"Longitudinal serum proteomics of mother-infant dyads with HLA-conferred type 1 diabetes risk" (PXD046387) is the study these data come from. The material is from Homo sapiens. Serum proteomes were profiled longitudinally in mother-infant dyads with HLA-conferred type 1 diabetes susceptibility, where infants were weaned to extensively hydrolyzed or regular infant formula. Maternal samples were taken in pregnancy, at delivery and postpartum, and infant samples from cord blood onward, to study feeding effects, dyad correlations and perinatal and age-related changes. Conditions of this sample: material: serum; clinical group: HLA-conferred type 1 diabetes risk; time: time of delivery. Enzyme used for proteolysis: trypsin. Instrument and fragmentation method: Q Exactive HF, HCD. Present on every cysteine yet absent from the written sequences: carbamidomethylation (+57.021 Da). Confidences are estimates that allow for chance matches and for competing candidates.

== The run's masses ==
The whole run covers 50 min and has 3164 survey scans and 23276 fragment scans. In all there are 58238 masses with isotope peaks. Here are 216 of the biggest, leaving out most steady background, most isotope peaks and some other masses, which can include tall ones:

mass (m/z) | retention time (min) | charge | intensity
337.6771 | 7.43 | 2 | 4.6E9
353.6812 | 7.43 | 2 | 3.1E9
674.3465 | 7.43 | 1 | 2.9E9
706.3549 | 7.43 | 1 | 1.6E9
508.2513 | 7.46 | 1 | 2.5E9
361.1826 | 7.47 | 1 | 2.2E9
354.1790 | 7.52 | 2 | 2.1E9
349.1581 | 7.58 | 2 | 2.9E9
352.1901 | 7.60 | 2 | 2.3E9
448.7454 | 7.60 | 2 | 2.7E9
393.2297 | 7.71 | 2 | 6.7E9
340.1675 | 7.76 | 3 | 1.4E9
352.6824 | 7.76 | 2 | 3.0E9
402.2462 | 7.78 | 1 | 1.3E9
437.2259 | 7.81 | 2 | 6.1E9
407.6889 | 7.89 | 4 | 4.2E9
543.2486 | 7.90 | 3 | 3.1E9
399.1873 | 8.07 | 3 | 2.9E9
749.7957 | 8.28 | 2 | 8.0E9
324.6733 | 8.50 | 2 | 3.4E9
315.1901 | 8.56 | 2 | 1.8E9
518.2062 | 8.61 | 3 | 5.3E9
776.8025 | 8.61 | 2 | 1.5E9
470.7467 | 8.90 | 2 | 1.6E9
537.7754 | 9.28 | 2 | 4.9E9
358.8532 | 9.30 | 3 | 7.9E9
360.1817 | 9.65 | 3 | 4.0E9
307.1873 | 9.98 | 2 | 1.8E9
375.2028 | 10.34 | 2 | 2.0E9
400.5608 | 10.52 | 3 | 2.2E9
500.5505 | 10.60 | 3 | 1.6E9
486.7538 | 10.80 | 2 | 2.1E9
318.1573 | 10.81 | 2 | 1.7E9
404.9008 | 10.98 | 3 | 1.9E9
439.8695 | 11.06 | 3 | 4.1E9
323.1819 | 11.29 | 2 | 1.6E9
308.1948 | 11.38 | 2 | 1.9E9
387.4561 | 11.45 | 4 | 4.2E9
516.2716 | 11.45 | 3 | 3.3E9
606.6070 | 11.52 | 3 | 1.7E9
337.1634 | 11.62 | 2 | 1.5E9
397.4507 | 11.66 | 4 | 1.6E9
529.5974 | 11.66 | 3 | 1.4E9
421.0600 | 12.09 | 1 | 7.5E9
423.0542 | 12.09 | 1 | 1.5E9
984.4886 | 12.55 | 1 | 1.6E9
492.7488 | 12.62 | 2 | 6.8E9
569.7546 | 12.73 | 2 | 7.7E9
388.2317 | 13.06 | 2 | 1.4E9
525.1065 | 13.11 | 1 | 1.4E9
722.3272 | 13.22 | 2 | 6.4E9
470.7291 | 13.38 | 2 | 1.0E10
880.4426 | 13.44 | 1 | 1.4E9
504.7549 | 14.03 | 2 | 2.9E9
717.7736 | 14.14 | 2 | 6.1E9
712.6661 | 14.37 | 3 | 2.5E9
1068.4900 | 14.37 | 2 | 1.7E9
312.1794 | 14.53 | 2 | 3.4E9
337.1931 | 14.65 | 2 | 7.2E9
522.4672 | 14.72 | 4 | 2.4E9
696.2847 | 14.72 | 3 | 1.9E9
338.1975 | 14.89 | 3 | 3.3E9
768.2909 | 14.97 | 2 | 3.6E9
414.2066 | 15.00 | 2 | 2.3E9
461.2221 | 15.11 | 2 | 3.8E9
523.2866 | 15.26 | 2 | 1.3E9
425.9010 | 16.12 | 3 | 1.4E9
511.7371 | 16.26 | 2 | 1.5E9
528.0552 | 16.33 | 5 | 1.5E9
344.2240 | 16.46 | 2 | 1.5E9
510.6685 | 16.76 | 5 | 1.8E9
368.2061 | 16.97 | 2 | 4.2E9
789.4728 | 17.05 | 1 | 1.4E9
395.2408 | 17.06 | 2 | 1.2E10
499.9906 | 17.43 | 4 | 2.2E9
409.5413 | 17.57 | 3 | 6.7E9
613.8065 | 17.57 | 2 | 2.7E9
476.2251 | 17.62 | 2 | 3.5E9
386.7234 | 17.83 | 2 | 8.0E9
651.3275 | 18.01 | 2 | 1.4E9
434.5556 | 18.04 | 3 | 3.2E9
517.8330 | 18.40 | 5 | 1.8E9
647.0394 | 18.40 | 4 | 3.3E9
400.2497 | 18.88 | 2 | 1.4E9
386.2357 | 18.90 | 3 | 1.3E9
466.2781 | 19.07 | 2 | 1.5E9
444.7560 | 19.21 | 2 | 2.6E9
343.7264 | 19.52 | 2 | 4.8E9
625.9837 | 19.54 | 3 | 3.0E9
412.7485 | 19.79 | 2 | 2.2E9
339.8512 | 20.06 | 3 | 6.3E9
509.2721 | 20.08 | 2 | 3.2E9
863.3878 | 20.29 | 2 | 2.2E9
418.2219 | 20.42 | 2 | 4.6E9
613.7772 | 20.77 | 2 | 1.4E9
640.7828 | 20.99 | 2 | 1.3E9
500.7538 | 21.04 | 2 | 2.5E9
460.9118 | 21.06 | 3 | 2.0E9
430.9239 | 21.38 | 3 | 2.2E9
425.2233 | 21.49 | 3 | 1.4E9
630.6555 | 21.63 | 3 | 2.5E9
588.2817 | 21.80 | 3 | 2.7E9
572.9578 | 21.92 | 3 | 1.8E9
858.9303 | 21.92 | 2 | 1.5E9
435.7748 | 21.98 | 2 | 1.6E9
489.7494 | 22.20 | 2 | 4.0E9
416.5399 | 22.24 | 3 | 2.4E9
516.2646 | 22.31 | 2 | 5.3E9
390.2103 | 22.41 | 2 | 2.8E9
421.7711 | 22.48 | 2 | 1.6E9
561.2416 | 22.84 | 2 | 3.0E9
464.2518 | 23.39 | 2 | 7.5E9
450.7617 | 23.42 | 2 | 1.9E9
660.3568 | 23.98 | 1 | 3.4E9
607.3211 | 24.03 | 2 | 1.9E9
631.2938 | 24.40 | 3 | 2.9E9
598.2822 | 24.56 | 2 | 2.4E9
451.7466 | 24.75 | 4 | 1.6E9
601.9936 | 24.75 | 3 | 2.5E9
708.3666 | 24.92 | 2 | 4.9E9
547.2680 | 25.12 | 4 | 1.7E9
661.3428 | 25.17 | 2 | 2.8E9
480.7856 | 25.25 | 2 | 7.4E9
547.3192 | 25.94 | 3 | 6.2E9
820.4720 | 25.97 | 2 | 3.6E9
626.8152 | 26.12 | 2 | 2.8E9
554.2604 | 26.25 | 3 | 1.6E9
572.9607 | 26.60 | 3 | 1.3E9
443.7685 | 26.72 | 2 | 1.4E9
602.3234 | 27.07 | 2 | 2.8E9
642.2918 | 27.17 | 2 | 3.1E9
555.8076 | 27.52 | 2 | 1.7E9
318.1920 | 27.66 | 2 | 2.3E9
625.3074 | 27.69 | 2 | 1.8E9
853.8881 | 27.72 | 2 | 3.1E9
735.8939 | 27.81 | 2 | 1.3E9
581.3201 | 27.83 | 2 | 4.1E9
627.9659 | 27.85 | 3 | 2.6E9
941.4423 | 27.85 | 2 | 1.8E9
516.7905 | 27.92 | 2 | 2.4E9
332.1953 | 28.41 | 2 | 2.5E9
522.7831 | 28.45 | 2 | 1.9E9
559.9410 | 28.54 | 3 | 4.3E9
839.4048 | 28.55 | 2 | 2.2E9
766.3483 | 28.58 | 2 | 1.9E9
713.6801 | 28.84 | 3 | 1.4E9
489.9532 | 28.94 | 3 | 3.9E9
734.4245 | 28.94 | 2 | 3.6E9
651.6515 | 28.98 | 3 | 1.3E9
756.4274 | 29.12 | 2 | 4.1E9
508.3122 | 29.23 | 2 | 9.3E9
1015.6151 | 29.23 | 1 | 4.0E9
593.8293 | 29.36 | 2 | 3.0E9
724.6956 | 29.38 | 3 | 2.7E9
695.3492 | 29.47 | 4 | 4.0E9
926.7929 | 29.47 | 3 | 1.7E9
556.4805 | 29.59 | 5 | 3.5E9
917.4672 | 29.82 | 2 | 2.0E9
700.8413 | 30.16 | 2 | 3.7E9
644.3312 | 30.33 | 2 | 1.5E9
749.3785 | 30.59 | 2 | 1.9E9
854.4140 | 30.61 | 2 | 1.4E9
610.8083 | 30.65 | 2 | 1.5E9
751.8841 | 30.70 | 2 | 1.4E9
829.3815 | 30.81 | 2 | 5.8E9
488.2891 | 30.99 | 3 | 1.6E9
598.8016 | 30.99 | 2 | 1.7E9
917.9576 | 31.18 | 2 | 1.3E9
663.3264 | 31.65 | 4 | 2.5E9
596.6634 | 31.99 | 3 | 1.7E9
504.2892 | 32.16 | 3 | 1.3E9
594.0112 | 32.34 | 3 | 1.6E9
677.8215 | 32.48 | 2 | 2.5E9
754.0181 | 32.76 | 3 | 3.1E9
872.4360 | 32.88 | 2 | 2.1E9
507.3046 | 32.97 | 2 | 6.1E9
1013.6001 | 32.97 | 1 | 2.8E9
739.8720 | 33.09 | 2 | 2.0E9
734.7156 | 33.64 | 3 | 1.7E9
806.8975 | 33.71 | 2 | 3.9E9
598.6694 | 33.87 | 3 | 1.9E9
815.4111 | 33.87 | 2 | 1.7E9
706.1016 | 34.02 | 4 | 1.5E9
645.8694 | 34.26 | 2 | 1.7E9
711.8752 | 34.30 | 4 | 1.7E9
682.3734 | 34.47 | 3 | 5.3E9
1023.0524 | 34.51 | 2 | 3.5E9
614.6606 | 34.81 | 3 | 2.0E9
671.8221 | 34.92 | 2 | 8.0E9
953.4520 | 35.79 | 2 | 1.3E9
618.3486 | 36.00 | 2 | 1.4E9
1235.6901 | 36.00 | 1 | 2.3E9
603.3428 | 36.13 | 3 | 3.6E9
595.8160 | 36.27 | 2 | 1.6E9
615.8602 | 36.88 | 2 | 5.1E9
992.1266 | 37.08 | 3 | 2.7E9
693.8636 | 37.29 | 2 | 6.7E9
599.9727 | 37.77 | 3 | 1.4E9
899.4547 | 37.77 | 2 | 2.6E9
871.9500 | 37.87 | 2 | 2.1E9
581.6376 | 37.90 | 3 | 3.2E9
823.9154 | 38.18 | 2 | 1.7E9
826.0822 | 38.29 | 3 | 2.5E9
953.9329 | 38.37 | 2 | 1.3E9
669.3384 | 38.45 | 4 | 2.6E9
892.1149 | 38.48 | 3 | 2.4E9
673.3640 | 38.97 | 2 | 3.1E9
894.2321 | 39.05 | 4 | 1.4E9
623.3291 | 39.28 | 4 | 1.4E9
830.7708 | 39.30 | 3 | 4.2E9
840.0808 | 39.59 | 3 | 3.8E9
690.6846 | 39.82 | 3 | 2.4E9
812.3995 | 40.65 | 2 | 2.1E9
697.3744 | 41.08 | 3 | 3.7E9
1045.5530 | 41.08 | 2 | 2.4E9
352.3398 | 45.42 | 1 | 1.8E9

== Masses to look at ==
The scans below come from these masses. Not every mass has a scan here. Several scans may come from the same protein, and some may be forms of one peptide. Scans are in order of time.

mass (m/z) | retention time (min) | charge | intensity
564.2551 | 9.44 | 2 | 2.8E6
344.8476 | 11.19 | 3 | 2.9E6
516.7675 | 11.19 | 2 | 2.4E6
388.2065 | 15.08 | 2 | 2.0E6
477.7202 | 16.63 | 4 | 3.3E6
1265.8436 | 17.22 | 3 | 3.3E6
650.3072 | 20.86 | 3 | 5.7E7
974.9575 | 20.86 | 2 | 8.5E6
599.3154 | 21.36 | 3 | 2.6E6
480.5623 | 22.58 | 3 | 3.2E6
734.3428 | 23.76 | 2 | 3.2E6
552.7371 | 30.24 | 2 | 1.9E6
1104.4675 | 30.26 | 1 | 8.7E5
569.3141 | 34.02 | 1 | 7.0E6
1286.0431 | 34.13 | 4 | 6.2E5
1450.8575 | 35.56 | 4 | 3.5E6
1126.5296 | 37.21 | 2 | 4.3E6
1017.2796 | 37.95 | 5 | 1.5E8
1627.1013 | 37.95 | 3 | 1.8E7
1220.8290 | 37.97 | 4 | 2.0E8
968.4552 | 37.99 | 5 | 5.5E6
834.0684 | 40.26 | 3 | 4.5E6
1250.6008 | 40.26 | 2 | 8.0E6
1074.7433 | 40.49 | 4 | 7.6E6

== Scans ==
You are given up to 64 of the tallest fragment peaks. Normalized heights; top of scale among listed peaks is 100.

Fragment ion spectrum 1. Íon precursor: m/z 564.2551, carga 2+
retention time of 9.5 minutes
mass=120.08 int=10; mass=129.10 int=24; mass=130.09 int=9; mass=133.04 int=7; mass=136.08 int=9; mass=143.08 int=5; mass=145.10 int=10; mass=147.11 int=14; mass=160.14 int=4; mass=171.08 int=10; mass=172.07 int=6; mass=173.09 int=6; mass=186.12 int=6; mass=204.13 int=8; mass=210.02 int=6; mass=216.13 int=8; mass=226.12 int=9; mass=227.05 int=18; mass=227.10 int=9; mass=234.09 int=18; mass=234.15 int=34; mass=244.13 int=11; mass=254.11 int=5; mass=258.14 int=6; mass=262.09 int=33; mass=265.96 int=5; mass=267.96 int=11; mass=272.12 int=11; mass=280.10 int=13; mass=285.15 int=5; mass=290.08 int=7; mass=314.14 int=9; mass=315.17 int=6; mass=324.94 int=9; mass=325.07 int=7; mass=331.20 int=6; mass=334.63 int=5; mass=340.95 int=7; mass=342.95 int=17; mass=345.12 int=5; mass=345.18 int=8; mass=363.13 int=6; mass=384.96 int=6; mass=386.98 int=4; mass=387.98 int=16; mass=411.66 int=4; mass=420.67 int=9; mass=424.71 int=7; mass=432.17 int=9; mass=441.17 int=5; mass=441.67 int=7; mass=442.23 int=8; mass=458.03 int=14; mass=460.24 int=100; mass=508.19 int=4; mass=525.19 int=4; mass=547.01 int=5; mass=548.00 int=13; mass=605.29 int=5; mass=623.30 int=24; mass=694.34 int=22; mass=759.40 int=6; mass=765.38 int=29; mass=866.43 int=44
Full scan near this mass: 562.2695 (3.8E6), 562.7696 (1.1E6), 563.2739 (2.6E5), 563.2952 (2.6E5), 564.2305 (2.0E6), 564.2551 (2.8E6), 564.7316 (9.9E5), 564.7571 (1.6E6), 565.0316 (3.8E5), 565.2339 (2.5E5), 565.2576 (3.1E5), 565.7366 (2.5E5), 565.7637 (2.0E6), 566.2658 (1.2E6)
Sequence: TCTAAYPESK
Chance of being right: 99%
Peak labels: y(1)-H2O (129.10) | y(1)-NH3 (130.09) | immonium C(cam) (133.04) | immonium Y (136.08) | int. AA (143.08) | int. TA-CO (145.10) | y(1) (147.11) | int. TA (173.09) | y(2)-H2O (216.13) | int. TAA-H2O (226.12) | int. PE (227.10) | a(2) (234.09) | y(2) (234.15) | int. TAA (244.13) | b(2) (262.09) | int. PES (314.14) | b(3)-H2O (345.12) | y(3)-H2O (345.18) | b(3) (363.13) | y(8)-H2O^2+ (424.71) | y(4)-H2O (442.23) | y(4) (460.24) | y(5)-H2O (605.29) | y(5) (623.30) | y(6) (694.34) | y(7) (765.38) | y(8) (866.43)

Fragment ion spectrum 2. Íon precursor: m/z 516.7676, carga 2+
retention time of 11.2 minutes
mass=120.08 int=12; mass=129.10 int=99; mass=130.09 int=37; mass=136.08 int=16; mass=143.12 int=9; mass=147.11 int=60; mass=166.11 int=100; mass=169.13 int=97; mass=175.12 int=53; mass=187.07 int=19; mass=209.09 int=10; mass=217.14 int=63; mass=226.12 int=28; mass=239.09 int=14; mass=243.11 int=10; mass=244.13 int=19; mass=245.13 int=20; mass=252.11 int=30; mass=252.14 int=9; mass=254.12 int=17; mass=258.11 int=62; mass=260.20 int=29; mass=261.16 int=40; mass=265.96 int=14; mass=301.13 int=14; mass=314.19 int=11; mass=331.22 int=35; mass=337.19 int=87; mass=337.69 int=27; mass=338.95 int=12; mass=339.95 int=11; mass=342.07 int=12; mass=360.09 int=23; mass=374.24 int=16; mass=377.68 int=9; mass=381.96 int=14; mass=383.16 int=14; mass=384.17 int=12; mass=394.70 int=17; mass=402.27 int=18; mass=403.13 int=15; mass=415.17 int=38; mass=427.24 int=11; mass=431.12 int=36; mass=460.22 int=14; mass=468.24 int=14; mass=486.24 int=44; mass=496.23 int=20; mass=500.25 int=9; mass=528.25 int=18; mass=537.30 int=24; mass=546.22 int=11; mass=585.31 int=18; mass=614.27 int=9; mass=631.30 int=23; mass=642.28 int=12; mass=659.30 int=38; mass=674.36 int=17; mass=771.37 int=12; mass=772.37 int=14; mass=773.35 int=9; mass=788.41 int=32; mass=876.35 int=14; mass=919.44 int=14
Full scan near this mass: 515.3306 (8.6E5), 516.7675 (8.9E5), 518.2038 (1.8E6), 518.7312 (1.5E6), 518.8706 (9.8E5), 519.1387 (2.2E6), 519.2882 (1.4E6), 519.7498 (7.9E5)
Sequence: LMNHYINK
Chance of being right: 99%
Peak labels: y(1)-H2O (129.10) | y(1)-NH3 (130.09) | immonium Y (136.08) | y(1) (147.11) | a(2) (217.14) | y(2)-NH3 (244.13) | b(2) (245.13) | y(2) (261.16) | y(5)^2+ (337.69) | y(3) (374.24) | y(6)^2+ (394.70) | int. NHY (415.17) | y(7)^2+ (460.22) | a(4) (468.24) | b(4) (496.23) | int. NHYI (528.25) | y(4) (537.30) | a(5) (631.30) | b(5)-NH3 (642.28) | b(5) (659.30) | y(5) (674.36) | y(6)-NH3 (771.37) | b(6) (772.37) | y(6) (788.41) | y(7) (919.44)

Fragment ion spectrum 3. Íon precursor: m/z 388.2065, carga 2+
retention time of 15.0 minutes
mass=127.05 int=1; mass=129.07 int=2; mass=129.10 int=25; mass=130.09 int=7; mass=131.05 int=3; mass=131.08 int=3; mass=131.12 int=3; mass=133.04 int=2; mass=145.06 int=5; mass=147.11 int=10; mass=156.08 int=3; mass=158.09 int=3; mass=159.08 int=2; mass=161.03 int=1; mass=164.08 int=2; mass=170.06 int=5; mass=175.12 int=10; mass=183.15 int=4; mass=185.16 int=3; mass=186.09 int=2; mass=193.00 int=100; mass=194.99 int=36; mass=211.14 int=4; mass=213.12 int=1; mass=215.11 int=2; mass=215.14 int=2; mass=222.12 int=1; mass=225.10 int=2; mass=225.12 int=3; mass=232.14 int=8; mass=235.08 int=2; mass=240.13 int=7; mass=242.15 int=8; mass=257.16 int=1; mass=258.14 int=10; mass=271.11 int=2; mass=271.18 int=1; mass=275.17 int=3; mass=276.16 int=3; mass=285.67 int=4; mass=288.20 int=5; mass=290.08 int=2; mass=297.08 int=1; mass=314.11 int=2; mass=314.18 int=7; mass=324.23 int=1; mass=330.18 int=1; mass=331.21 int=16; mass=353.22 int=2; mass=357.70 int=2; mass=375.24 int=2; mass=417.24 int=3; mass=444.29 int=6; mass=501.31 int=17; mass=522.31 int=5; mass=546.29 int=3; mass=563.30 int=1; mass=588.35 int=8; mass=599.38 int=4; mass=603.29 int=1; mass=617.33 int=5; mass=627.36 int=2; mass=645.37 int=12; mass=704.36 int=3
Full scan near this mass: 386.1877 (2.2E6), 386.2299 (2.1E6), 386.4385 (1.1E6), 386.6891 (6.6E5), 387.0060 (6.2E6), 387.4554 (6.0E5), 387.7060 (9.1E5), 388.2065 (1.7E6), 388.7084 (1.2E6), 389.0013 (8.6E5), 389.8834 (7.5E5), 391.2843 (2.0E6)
Sequence: (carb)-SGSGLVGR
Chance of being right: 90%
Peak labels: b(1) (131.05) | y(1)-NH3 (158.09) | b(2)-H2O (170.06) | y(1) (175.12) | y(2)-NH3 (215.11) | y(2) (232.14) | int. SGL-H2O (240.13) | int. SGL (258.14) | y(6)-H2O^2+ (285.67) | b(4)-H2O (314.11) | y(3)-NH3 (314.18) | y(3) (331.21) | y(4) (444.29) | y(5) (501.31) | y(6) (588.35) | y(7)-H2O (627.36) | y(7) (645.37)

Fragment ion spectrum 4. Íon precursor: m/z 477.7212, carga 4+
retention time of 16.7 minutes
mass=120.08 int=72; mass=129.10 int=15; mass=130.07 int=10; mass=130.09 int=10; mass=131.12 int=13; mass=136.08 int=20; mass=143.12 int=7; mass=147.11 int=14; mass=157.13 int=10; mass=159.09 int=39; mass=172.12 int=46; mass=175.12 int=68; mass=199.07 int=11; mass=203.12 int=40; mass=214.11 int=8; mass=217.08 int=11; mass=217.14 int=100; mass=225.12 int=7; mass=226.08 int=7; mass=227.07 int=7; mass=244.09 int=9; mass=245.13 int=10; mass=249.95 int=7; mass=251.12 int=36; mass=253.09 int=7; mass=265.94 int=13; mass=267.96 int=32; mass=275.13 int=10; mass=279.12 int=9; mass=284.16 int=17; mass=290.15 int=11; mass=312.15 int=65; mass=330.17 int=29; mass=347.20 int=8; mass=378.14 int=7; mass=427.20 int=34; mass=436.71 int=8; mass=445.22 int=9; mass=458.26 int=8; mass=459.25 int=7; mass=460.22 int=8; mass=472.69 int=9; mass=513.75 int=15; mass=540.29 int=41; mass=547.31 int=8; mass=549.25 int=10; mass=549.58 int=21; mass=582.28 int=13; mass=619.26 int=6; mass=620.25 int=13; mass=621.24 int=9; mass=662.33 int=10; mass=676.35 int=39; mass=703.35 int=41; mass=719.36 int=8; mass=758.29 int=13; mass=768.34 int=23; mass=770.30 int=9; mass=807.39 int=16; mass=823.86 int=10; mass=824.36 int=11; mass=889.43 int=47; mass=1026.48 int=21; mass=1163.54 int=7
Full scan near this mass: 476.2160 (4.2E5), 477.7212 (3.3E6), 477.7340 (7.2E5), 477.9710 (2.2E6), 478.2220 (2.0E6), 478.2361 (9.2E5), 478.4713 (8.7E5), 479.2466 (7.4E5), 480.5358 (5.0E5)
Sequence: MLQDQEHHWYLHDR
Chance of being right: 99%
Peak labels: immonium Y (136.08) | immonium W (159.09) | y(1) (175.12) | y(3)^2+ (214.11) | a(2) (217.14) | int. QD (244.09) | b(2) (245.13) | int. HD (253.09) | int. HH (275.13) | y(2) (290.15) | y(3) (427.20) | y(6)-NH3^2+ (436.71) | y(6)^2+ (445.22) | y(7)^2+ (513.75) | y(4) (540.29) | y(8)^2+ (582.28) | y(5) (703.35) | y(11)^2+ (768.34) | y(12)-NH3^2+ (823.86) | y(12)-NH3^2+ iso1 (824.36) | y(6) (889.43) | y(7) (1026.48) | y(8) (1163.54)

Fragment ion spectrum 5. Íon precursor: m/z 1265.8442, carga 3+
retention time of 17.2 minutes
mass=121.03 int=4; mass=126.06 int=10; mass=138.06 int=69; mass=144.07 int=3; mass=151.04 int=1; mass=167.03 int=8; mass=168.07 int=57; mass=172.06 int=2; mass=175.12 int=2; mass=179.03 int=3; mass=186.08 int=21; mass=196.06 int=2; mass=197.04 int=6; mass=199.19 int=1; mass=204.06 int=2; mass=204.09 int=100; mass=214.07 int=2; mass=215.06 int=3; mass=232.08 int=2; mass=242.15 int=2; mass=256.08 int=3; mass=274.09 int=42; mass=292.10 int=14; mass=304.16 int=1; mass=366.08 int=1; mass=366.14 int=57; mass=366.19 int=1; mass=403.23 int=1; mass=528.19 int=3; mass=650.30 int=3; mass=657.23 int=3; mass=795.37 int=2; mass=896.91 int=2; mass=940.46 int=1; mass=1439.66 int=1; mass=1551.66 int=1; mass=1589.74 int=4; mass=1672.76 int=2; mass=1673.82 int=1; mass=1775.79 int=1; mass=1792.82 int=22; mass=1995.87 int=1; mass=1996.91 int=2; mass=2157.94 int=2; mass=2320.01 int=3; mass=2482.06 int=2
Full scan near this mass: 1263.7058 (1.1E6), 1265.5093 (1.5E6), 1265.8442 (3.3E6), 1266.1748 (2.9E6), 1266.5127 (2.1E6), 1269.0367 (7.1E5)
Sequence: LQNNENN(HexNAc4Hex5NeuAc2)ISCVER with an M+1 precursor
Chance of being right: 90%
Peak labels: HexNAc fragment (138.06) | HexNAc fragment (144.07) | HexNAc-2H2O (168.07) | y(1) (175.12) | HexNAc-H2O (186.08) | HexNAc (204.09) | b(2) (242.15) | NeuAc-H2O (274.09) | NeuAc (292.10) | y(2) (304.16) | HexHexNAc (366.14) | y(3) (403.23) | Hex2HexNAc (528.19) | y(5) (650.30) | HexHexNAcNeuAc (657.23) | Y0^2+ (795.37) | Y1^2+ (896.91) | b(8) (940.46) | Y0 (1589.74) | Y1 (1792.82) | Y3 (2157.94) | Y4 (2320.01) | Y5 (2482.06)

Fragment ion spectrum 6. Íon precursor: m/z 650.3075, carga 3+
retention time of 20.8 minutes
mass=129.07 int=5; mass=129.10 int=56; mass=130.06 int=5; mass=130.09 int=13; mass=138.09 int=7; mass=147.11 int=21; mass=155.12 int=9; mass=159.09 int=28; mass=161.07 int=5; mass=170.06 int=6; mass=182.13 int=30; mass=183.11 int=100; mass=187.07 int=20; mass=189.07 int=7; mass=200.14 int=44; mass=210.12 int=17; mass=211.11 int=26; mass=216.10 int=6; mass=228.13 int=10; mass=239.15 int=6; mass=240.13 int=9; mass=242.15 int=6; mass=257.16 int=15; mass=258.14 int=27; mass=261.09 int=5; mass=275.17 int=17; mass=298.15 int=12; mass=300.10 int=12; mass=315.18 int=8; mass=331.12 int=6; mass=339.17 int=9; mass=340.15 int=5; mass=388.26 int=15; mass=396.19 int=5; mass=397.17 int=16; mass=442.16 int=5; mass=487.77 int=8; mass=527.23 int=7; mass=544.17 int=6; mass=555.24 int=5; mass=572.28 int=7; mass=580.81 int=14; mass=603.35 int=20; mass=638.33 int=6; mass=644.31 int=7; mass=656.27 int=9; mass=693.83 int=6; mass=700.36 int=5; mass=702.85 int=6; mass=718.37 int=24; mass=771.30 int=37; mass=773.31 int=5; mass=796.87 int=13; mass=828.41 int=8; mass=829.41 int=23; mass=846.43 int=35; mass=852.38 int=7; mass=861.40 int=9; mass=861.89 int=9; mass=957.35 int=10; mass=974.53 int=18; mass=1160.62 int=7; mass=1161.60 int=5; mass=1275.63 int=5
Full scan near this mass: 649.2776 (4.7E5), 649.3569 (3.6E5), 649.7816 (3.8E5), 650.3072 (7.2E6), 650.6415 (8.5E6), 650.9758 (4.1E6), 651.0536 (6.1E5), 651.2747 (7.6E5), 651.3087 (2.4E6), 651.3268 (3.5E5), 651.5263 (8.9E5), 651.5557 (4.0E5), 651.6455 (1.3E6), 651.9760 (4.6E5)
Sequence: QVEGMEDWKQDSQLQK
Chance of being right: 99%
Peak labels: y(1)-H2O (129.10) | y(1)-NH3 (130.09) | y(2)^2+ (138.09) | y(1) (147.11) | immonium W (159.09) | int. GM-CO (161.07) | int. EG (187.07) | int. GM (189.07) | a(2) (200.14) | b(2)-H2O (210.12) | b(2)-NH3 (211.11) | int. SQ (216.10) | b(2) (228.13) | int. QL (242.15) | y(2)-H2O (257.16) | y(2)-NH3 (258.14) | int. ME (261.09) | y(2) (275.17) | int. WK (315.18) | int. QDS (331.12) | b(3)-H2O (339.17) | b(3)-NH3 (340.15) | y(3) (388.26) | b(4)-H2O (396.19) | b(4)-NH3 (397.17) | y(8)^2+ (487.77) | b(5)-H2O (527.23) | y(9)^2+ (580.81) | y(5) (603.35) | y(10)^2+ (638.33) | precursor-H2O^3+ (644.31) | b(6)-H2O (656.27) | y(11)-H2O^2+ (693.83) | y(6)-H2O (700.36) | y(11)^2+ (702.85) | y(6) (718.37) | b(7)-H2O (771.30) | y(13)^2+ (796.87) | y(7)-H2O (828.41) | y(7)-NH3 (829.41) | y(7) (846.43) | y(14)-H2O^2+ (852.38) | y(14)^2+ (861.40) | y(8) (974.53) | y(9) (1160.62) | y(10) (1275.63)

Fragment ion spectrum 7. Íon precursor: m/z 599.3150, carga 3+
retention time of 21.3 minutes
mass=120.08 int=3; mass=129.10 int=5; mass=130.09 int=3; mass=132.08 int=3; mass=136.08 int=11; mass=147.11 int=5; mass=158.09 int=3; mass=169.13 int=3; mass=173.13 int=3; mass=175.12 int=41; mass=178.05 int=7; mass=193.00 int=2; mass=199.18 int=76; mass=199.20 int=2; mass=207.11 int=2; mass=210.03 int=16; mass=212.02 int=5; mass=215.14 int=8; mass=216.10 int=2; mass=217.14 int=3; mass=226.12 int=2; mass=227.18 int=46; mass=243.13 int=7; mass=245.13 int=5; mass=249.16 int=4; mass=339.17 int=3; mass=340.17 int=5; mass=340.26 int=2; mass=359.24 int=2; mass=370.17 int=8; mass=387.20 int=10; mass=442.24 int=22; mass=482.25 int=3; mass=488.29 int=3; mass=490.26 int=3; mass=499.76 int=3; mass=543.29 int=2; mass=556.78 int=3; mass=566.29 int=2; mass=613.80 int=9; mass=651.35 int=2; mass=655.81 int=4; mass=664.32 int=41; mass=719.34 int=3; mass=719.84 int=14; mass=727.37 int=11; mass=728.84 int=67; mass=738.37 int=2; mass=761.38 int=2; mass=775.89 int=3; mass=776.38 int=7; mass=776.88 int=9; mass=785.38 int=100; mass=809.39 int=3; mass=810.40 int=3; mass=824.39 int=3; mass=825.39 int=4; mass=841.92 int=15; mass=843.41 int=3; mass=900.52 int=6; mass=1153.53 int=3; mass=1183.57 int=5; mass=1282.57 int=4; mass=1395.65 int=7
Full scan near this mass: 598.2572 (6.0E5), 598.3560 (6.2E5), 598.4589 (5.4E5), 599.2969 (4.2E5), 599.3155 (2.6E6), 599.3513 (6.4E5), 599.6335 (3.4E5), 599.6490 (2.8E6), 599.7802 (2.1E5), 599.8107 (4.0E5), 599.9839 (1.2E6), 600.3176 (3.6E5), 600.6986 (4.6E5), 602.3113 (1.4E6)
Sequence: LLIYGASN(deam)RYTGVPDR
Chance of being right: 85%
Peak labels: immonium Y (136.08) | y(1)-NH3 (158.09) | y(1) (175.12) | a(2) (199.18) | int. GAS (216.10) | b(2) (227.18) | b(3) (340.26) | y(3)-NH3 (370.17) | y(3) (387.20) | y(8)^2+ (482.25) | y(5) (543.29) | y(13)-H2O^2+ (719.84) | y(13)^2+ (728.84) | y(14)-H2O^2+ (776.38) | y(14)-NH3^2+ (776.88) | y(14)^2+ (785.38) | y(15)^2+ (841.92)

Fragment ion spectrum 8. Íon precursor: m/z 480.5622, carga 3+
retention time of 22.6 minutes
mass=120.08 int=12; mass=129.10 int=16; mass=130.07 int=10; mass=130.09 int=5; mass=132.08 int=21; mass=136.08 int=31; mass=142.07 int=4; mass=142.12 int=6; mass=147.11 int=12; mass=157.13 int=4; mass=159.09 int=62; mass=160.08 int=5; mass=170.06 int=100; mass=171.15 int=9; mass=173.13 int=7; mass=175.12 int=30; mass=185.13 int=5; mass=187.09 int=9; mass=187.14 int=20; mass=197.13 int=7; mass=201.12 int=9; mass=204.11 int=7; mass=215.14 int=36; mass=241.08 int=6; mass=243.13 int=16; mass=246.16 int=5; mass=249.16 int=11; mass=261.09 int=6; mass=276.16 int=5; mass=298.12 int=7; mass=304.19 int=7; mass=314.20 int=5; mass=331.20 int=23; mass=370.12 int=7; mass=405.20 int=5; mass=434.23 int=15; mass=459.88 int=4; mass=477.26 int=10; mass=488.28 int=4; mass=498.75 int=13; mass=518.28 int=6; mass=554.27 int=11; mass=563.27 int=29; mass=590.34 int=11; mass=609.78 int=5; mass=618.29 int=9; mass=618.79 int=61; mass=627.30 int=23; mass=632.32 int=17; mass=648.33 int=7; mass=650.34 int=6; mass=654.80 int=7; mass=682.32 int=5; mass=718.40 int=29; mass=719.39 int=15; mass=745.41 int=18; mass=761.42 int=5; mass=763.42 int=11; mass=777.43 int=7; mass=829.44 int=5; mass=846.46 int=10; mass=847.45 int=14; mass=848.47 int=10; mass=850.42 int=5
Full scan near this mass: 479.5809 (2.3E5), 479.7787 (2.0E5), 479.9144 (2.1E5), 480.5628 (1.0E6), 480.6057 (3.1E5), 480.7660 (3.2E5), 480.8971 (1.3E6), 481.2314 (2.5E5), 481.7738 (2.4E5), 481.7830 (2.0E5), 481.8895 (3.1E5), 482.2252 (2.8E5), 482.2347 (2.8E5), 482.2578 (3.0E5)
Sequence: no confident match

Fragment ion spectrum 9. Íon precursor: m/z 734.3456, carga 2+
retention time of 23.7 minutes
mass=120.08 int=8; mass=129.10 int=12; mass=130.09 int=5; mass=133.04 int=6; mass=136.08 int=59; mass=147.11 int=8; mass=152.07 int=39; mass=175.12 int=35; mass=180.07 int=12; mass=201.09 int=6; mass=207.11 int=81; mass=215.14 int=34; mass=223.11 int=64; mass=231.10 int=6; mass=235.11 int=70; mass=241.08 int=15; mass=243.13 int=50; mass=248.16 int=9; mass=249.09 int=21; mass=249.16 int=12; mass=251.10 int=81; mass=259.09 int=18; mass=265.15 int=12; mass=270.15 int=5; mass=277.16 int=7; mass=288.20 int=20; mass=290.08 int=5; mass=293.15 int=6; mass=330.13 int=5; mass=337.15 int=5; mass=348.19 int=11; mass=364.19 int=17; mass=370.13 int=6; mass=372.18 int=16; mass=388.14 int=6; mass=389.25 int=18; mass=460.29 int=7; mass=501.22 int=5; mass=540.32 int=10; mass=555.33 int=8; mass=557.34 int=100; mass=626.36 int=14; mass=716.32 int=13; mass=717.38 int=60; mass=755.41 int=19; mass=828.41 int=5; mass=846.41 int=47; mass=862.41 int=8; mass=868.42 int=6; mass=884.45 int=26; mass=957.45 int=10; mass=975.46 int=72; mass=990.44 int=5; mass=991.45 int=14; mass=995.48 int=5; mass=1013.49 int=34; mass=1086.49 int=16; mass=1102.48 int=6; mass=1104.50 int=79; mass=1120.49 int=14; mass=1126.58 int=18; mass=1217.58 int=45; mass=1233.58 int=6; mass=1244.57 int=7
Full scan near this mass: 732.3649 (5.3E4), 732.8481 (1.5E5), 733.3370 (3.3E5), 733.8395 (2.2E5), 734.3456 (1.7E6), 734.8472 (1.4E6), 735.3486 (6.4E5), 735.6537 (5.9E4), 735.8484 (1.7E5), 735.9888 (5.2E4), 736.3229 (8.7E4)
Sequence: no confident match

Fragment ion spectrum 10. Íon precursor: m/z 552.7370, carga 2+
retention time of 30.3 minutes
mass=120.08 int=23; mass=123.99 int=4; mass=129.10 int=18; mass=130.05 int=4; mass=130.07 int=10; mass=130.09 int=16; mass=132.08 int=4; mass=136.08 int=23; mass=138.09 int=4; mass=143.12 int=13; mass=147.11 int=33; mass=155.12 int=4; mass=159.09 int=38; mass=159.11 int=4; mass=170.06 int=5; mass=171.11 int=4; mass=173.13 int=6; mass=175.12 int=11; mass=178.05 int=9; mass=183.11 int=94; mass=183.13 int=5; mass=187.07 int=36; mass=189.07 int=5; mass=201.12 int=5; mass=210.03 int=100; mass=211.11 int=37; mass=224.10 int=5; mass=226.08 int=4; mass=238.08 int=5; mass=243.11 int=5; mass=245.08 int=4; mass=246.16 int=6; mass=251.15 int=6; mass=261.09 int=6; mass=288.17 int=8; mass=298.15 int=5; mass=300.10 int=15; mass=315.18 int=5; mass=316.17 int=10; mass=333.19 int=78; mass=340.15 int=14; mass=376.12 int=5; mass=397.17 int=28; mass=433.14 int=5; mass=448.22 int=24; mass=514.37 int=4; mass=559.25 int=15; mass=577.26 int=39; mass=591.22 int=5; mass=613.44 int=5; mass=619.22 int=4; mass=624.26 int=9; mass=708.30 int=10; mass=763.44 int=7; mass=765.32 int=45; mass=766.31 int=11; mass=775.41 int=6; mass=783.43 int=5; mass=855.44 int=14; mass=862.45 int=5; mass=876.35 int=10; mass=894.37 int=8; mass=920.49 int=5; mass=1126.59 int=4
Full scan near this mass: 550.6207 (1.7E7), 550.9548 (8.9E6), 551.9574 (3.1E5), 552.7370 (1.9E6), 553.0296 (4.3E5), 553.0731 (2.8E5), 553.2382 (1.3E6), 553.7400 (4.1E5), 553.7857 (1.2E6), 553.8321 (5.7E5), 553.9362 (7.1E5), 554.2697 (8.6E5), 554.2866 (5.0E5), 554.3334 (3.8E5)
Sequence: (pyro)-QVEGMEDWK
Chance of being right: 99%
Peak labels: y(1)-H2O (129.10) | y(1)-NH3 (130.09) | y(1) (147.11) | immonium W (159.09) | a(2) (183.11) | int. EG (187.07) | int. GM (189.07) | b(2) (211.11) | int. ED (245.08) | int. ME (261.09) | y(2)-H2O (315.18) | y(2)-NH3 (316.17) | y(2) (333.19) | b(3) (340.15) | int. MED (376.12) | b(4) (397.17) | int. GMED (433.14) | y(3) (448.22) | y(4)-H2O (559.25) | y(4) (577.26) | y(5) (708.30) | y(6) (765.32) | y(7)-H2O (876.35) | y(7) (894.37)

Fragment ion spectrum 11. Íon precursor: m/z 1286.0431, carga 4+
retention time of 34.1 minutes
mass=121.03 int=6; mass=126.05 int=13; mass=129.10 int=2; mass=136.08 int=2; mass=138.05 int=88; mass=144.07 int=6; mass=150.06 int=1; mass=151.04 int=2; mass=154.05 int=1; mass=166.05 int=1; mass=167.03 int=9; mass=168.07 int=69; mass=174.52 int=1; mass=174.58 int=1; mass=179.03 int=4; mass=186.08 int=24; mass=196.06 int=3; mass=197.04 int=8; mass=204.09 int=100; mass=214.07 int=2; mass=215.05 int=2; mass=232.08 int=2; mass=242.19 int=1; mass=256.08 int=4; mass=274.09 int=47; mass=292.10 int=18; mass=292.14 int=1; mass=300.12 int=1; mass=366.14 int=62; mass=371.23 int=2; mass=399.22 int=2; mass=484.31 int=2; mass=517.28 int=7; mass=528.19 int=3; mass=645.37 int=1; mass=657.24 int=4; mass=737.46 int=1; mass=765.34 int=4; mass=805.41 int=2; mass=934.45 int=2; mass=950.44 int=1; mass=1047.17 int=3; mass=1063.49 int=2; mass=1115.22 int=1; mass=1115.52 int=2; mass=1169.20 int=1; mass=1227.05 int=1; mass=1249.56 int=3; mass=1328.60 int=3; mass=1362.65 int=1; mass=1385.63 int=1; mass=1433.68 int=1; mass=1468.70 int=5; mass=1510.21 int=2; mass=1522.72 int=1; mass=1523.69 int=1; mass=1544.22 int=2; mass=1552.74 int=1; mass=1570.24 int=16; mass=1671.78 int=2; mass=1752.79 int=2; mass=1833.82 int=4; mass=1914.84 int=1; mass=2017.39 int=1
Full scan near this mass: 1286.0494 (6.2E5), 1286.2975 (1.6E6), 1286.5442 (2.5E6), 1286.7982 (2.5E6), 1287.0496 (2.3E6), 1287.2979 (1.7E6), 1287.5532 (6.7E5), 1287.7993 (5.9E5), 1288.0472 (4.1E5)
Sequence: LKELPGVCN(HexNAc4Hex5NeuAc2)ETMMALWEECKPCLK
Chance of being right: 90%
Peak labels: y(1)-H2O (129.10) | HexNAc fragment (138.05) | HexNAc fragment (144.07) | HexNAc-2H2O (168.07) | HexNAc-H2O (186.08) | HexNAc (204.09) | b(2) (242.19) | NeuAc-H2O (274.09) | NeuAc (292.10) | HexHexNAc (366.14) | b(3) (371.23) | b(4) (484.31) | y(4) (517.28) | Hex2HexNAc (528.19) | y(5) (645.37) | HexHexNAcNeuAc (657.24) | b(7) (737.46) | y(6) (805.41) | y(7) (934.45) | Y1^3+ (1047.17) | y(8) (1063.49) | y(20)^2+ (1227.05) | y(9) (1249.56) | y(10) (1362.65) | y(11) (1433.68) | Y0^2+ (1468.70) | Y1^2+ (1570.24) | Y2^2+ (1671.78) | Y3^2+ (1752.79) | Y4^2+ (1833.82) | Y5^2+ (1914.84)

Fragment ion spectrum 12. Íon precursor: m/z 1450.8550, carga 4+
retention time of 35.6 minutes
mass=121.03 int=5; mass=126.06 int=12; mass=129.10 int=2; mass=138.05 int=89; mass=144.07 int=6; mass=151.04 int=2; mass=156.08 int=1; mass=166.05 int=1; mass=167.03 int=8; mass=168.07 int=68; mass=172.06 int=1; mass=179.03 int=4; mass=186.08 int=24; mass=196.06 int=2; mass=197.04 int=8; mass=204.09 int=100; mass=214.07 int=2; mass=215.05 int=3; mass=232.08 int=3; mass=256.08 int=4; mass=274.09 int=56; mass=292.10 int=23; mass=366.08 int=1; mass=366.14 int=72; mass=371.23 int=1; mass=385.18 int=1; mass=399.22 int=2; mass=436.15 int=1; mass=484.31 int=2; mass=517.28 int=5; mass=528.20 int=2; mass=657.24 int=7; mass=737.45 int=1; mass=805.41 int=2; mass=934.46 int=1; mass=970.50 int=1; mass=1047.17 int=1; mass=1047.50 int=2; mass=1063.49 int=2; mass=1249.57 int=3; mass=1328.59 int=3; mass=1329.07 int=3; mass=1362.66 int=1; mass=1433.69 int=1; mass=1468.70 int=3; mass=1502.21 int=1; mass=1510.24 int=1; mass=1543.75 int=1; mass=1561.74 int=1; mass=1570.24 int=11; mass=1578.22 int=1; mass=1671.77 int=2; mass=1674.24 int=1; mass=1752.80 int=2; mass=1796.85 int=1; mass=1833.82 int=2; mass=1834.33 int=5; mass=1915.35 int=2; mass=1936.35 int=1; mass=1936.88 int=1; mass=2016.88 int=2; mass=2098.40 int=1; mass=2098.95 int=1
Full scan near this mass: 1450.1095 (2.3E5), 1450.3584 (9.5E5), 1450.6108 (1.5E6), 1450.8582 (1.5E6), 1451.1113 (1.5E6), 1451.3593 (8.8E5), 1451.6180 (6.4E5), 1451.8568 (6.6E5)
Sequence: LKELPGVCNETMMALWEECKPCLK plus an N-glycan near 2864 Da; its composition is open
Chance of being right: 90%
Peak labels: y(1)-H2O (129.10) | HexNAc fragment (138.05) | HexNAc fragment (144.07) | HexNAc-2H2O (168.07) | HexNAc-H2O (186.08) | HexNAc (204.09) | HexHexNAc (366.14) | b(3) (371.23) | b(4) (484.31) | y(4) (517.28) | Hex2HexNAc (528.20) | b(7) (737.45) | y(6) (805.41) | y(7) (934.46) | Y1^3+ (1047.17) | y(8) (1063.49) | y(9) (1249.57) | y(10) (1362.66) | y(11) (1433.69) | Y0^2+ (1468.70) | Y1^2+ (1570.24) | Y2^2+ (1671.77) | Y3^2+ (1752.80) | y(14) (1796.85) | Y4^2+ (1833.82) | Y4^2+ iso1 (1834.33)

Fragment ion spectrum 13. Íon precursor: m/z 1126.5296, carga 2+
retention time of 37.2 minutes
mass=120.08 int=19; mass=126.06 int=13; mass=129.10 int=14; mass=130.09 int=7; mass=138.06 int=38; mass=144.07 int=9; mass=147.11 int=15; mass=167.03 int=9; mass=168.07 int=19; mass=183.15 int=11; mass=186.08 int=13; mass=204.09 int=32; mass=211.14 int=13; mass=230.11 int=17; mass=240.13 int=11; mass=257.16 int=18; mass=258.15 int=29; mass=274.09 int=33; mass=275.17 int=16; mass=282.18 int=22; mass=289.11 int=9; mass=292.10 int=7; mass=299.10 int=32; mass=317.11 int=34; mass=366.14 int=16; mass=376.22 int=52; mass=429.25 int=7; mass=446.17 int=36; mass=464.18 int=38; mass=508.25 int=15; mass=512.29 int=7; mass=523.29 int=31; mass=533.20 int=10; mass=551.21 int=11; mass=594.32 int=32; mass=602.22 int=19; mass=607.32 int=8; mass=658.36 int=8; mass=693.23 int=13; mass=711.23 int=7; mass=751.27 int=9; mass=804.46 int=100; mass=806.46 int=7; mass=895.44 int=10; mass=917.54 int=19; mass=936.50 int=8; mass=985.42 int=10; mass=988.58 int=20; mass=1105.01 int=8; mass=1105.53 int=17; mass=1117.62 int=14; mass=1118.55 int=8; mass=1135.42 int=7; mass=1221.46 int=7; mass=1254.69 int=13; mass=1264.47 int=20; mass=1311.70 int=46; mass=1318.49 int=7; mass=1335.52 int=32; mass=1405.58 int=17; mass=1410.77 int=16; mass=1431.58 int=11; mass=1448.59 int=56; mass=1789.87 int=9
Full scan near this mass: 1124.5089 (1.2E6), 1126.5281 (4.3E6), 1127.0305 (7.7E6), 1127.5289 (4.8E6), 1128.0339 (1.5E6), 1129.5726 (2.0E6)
Sequence: (carb)-GDTFSCMVGHEALPLAFTQK
Chance of being right: 90%
Peak labels: immonium F (120.08) | y(1)-H2O (129.10) | y(1)-NH3 (130.09) | y(1) (147.11) | int. LP-CO (183.15) | int. LP (211.14) | int. TQ (230.11) | y(2)-H2O (257.16) | y(2)-NH3 (258.15) | y(2) (275.17) | int. ALP (282.18) | a(3) (289.11) | b(3)-H2O (299.10) | b(3) (317.11) | y(3) (376.22) | int. PLAF (429.25) | b(4)-H2O (446.17) | b(4) (464.18) | y(4) (523.29) | b(5)-H2O (533.20) | b(5) (551.21) | y(5) (594.32) | int. PLAFTQ (658.36) | b(6)-H2O (693.23) | y(7) (804.46) | y(8) (917.54) | y(9) (988.58) | y(10) (1117.62) | b(10) (1135.42) | y(11) (1254.69) | b(11) (1264.47) | y(12) (1311.70) | b(12) (1335.52) | y(13) (1410.77) | b(13) (1448.59)

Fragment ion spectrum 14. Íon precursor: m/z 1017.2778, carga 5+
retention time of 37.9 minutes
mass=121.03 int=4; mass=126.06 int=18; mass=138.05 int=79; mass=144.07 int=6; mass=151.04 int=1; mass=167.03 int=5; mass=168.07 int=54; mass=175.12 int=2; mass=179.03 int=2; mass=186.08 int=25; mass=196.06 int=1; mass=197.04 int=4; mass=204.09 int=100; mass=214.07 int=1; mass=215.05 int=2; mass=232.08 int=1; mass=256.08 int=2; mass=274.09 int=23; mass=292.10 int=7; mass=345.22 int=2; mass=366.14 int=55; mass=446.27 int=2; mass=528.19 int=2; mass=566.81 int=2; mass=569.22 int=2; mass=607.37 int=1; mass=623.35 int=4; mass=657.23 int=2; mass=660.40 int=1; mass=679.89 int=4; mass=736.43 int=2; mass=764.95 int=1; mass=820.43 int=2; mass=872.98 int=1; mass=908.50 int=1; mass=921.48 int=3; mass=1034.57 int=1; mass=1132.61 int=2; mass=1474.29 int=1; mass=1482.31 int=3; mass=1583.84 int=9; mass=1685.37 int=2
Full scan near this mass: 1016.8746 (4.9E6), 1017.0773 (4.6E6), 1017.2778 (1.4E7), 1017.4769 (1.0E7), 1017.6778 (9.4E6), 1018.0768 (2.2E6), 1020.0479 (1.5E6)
Sequence: LSLHRPALEDLLLGSEAN(HexNAc5Hex5NeuAc1)LTCTLTGLR with an M+2 precursor
Chance of being right: 90%
Peak labels: HexNAc fragment (138.05) | HexNAc fragment (144.07) | HexNAc-2H2O (168.07) | y(1) (175.12) | HexNAc-H2O (186.08) | HexNAc (204.09) | NeuAc-H2O (274.09) | NeuAc (292.10) | y(3) (345.22) | HexHexNAc (366.14) | y(4) (446.27) | Hex2HexNAc (528.19) | b(10)^2+ (566.81) | b(5) (607.37) | b(11)^2+ (623.35) | HexHexNAcNeuAc (657.23) | y(6) (660.40) | b(12)^2+ (679.89) | b(13)^2+ (736.43) | b(14)^2+ (764.95) | y(7) (820.43) | b(16)^2+ (872.98) | b(17)^2+ (908.50) | y(8) (921.48) | y(9) (1034.57) | b(10) (1132.61) | Y0^2+ (1482.31) | Y1^2+ (1583.84) | Y2^2+ (1685.37)

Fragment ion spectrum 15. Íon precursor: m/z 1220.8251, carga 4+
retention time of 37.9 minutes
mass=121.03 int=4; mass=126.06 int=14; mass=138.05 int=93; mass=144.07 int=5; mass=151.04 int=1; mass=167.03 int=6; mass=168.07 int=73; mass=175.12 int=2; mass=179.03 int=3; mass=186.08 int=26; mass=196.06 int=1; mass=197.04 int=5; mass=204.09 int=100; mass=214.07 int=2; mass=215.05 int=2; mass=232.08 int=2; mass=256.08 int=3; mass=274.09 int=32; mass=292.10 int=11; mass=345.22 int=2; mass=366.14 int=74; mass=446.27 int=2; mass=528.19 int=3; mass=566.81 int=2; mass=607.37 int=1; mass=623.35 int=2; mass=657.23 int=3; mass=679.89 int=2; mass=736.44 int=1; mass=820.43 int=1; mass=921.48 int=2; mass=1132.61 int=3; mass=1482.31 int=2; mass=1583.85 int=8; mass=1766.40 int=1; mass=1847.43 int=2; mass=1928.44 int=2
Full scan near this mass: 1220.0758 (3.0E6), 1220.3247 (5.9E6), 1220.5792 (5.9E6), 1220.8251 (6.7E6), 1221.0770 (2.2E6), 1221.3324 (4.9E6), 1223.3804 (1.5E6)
Sequence: LSLHRPALEDLLLGSEANLTCTLTGLR with an N-glycan of about 1915 Da, composition not settled, taking the precursor as the M+2 isotope peak
Chance of being right: 90%
Peak labels: HexNAc fragment (138.05) | HexNAc fragment (144.07) | HexNAc-2H2O (168.07) | y(1) (175.12) | HexNAc-H2O (186.08) | HexNAc (204.09) | y(3) (345.22) | HexHexNAc (366.14) | y(4) (446.27) | Hex2HexNAc (528.19) | b(10)^2+ (566.81) | b(5) (607.37) | b(11)^2+ (623.35) | b(12)^2+ (679.89) | b(13)^2+ (736.44) | y(7) (820.43) | y(8) (921.48) | b(10) (1132.61) | Y0^2+ (1482.31) | Y1^2+ (1583.85) | Y3^2+ (1766.40) | Y4^2+ (1847.43)

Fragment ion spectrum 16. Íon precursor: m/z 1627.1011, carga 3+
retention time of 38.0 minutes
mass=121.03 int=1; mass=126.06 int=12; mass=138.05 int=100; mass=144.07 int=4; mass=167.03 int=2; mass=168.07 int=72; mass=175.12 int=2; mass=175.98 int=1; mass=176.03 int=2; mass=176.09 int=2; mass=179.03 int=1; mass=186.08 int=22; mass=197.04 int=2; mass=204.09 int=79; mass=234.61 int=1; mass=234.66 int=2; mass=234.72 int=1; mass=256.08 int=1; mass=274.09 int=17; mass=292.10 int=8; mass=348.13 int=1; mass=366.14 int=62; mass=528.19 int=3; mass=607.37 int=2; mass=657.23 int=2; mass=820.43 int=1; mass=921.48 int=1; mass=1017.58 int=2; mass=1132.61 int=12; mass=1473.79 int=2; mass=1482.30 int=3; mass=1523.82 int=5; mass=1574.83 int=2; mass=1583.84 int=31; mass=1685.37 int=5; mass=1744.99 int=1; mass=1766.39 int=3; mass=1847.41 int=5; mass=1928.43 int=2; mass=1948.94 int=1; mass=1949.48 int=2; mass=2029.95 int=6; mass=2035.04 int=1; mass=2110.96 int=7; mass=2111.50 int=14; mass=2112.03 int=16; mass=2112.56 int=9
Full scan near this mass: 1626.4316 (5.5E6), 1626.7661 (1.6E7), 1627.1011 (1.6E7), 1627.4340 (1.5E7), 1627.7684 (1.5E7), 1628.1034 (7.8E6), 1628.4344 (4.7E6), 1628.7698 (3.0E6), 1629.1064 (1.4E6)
Sequence: LSLHRPALEDLLLGSEAN(HexNAc4Hex5NeuAc1)LTCTLTGLR with an M+2 precursor
Chance of being right: 90%
Peak labels: HexNAc fragment (138.05) | HexNAc fragment (144.07) | HexNAc-2H2O (168.07) | y(1) (175.12) | HexNAc-H2O (186.08) | HexNAc (204.09) | NeuAc-H2O (274.09) | NeuAc (292.10) | HexHexNAc (366.14) | Hex2HexNAc (528.19) | b(5) (607.37) | HexHexNAcNeuAc (657.23) | y(7) (820.43) | y(8) (921.48) | b(9) (1017.58) | b(10) (1132.61) | Y0^2+ (1482.30) | Y1^2+ (1583.84) | Y2^2+ (1685.37) | b(16) (1744.99) | Y3^2+ (1766.39) | Y4^2+ (1847.41) | Y5^2+ (1928.43)

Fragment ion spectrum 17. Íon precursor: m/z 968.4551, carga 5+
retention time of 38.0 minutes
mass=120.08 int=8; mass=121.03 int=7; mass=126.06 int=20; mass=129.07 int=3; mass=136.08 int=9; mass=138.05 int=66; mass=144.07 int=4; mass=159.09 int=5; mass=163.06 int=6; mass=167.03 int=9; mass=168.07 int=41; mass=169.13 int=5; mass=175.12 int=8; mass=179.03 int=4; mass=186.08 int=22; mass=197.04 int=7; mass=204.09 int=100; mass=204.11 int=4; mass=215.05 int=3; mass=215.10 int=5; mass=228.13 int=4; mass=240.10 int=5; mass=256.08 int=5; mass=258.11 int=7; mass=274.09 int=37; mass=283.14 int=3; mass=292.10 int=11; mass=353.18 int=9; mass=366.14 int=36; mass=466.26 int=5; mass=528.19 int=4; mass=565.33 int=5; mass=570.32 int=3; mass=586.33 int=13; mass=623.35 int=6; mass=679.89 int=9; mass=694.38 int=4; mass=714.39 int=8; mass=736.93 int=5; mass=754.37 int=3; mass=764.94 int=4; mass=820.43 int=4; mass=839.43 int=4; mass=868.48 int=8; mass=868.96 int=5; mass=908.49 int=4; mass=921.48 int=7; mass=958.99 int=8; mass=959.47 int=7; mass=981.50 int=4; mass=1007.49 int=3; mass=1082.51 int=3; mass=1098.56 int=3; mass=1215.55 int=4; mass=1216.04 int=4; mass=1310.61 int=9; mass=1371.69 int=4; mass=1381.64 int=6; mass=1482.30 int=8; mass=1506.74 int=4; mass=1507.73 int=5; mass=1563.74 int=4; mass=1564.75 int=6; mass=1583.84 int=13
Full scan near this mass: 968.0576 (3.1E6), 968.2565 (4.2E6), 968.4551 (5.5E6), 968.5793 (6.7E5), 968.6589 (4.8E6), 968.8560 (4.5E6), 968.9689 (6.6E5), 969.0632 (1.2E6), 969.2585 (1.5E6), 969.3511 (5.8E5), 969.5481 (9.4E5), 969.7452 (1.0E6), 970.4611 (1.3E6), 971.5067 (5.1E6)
Sequence: LSLHRPALEDLLLGSEAN(HexNAc3Hex6NeuAc1)LTCTLTGLR with an M+2 precursor
Chance of being right: 90%
Peak labels: HexNAc fragment (138.05) | HexNAc fragment (144.07) | HexNAc-2H2O (168.07) | y(1) (175.12) | HexNAc-H2O (186.08) | HexNAc (204.09) | int. NL (228.13) | NeuAc-H2O (274.09) | NeuAc (292.10) | HexHexNAc (366.14) | Hex2HexNAc (528.19) | b(11)^2+ (623.35) | b(12)^2+ (679.89) | b(14)^2+ (764.94) | y(7) (820.43) | b(17)^2+ (908.49) | y(8) (921.48) | Y0^2+ (1482.30) | Y1^2+ (1583.84)

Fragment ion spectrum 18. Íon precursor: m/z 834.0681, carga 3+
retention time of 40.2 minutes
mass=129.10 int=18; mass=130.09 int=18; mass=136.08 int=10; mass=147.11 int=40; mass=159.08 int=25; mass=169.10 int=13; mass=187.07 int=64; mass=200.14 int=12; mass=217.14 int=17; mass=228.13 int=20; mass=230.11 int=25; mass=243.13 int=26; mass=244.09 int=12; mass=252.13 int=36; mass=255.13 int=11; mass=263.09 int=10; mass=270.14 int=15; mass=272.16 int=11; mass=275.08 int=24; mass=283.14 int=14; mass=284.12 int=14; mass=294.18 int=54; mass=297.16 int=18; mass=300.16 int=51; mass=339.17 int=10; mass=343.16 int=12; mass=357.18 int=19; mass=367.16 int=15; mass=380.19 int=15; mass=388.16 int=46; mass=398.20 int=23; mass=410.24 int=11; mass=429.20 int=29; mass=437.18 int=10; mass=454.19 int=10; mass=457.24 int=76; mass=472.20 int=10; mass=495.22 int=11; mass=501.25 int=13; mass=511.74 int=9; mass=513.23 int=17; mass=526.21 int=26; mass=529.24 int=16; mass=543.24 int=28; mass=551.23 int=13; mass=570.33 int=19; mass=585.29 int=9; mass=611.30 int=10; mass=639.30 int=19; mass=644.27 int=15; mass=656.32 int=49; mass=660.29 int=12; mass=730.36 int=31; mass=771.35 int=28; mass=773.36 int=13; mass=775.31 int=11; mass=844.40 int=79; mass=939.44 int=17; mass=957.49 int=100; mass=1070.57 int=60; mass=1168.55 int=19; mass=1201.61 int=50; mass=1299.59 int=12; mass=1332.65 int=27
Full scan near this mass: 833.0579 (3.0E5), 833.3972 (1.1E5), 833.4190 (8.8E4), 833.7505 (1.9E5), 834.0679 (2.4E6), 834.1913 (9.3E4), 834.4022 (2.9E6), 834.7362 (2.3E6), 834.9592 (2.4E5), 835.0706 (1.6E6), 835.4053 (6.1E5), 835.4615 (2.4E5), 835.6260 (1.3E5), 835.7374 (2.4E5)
Sequence: DALENIDPATQMMILNCIYFK
Chance of being right: 99%
Peak labels: y(1)-H2O (129.10) | y(1)-NH3 (130.09) | immonium Y (136.08) | y(1) (147.11) | a(2) (159.08) | int. PA (169.10) | b(2) (187.07) | int. NI-CO (200.14) | int. NI (228.13) | int. TQ (230.11) | int. LE (243.13) | int. EN (244.09) | int. PAT-H2O (252.13) | int. MM (263.09) | int. PAT (270.14) | a(3) (272.16) | int. NC (275.08) | int. DPA (284.12) | y(2) (294.18) | b(3) (300.16) | int. LEN-H2O (339.17) | int. NID (343.16) | int. LEN (357.18) | int. LNC (388.16) | int. PATQ (398.20) | b(4) (429.20) | int. CIY (437.18) | y(3) (457.24) | int. ENID (472.20) | int. ILNC (501.25) | b(5)-NH3 (526.21) | int. PATQM (529.24) | b(5) (543.24) | int. NCIY (551.23) | y(4) (570.33) | b(6)-NH3 (639.30) | b(6) (656.32) | int. PATQMM (660.29) | y(5) (730.36) | b(7) (771.35) | y(6) (844.40) | b(9) (939.44) | y(7) (957.49) | y(8) (1070.57) | b(11) (1168.55) | y(9) (1201.61) | b(12) (1299.59) | y(10) (1332.65)

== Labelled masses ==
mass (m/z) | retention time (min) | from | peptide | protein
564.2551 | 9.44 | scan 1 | TCTAAYPESK | IGHA1
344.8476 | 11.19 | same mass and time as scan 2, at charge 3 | LMNHYINK | SERPINA10
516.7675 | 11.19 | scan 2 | LMNHYINK | SERPINA10
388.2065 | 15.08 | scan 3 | (carb)-SGSGLVGR | CLU
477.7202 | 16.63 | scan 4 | MLQDQEHHWYLHDR | SERPINA4
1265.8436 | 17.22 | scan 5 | LQNNENN(HexNAc4Hex5NeuAc2)ISCVER with an M+1 precursor | CFHR1 (or a close relative)
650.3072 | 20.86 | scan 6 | QVEGMEDWKQDSQLQK | AZGP1
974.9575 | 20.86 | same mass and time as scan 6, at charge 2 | QVEGMEDWKQDSQLQK | AZGP1
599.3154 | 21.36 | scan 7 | LLIYGASN(deam)RYTGVPDR | -
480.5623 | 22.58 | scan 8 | unknown | -
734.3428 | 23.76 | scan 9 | unknown | -
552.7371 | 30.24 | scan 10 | (pyro)-QVEGMEDWK | AZGP1
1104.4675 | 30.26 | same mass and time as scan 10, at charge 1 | (pyro)-QVEGMEDWK | AZGP1
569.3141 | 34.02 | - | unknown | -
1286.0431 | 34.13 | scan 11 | LKELPGVCN(HexNAc4Hex5NeuAc2)ETMMALWEECKPCLK | CLU
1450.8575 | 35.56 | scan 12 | LKELPGVCNETMMALWEECKPCLK with an N-glycan of about 2864 Da, composition not settled | CLU
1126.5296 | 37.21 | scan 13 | (carb)-GDTFSCMVGHEALPLAFTQK | IGHA1
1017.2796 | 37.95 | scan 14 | LSLHRPALEDLLLGSEAN(HexNAc5Hex5NeuAc1)LTCTLTGLR with an M+2 precursor | IGHA1 (or a close relative)
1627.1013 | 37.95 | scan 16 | LSLHRPALEDLLLGSEAN(HexNAc4Hex5NeuAc1)LTCTLTGLR with an M+2 precursor | IGHA1 (or a close relative)
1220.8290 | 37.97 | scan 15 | LSLHRPALEDLLLGSEANLTCTLTGLR, glycosylated (about 1915 Da of glycan, composition uncertain), taking the precursor as the M+2 isotope peak | IGHA1 (or a close relative)
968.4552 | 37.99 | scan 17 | LSLHRPALEDLLLGSEAN(HexNAc3Hex6NeuAc1)LTCTLTGLR with an M+2 precursor | IGHA1 (or a close relative)
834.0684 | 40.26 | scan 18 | DALENIDPATQMMILNCIYFK | SERPIND1
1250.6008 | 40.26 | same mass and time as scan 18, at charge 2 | DALENIDPATQMMILNCIYFK | SERPIND1
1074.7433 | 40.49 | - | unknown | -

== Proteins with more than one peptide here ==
- Scans 1, 13, 14, 15, 16 and 17: 3 peptides of Immunoglobulin heavy constant alpha 1 (IGHA1, P01876). These scans cover residues 127-153, 203-212 and 308-327 of its 398 residues. 1 of the peptides could also come from a close relative.
- Scans 3, 11 and 12: 2 peptides of Clusterin (CLU, P10909). These scans cover residues 95-118 and 131-138 of its 449 residues.
- Scans 6 and 10: 2 peptides of Zinc-alpha-2-glycoprotein (AZGP1, P25311). These scans cover residues 76-91 of its 298 residues.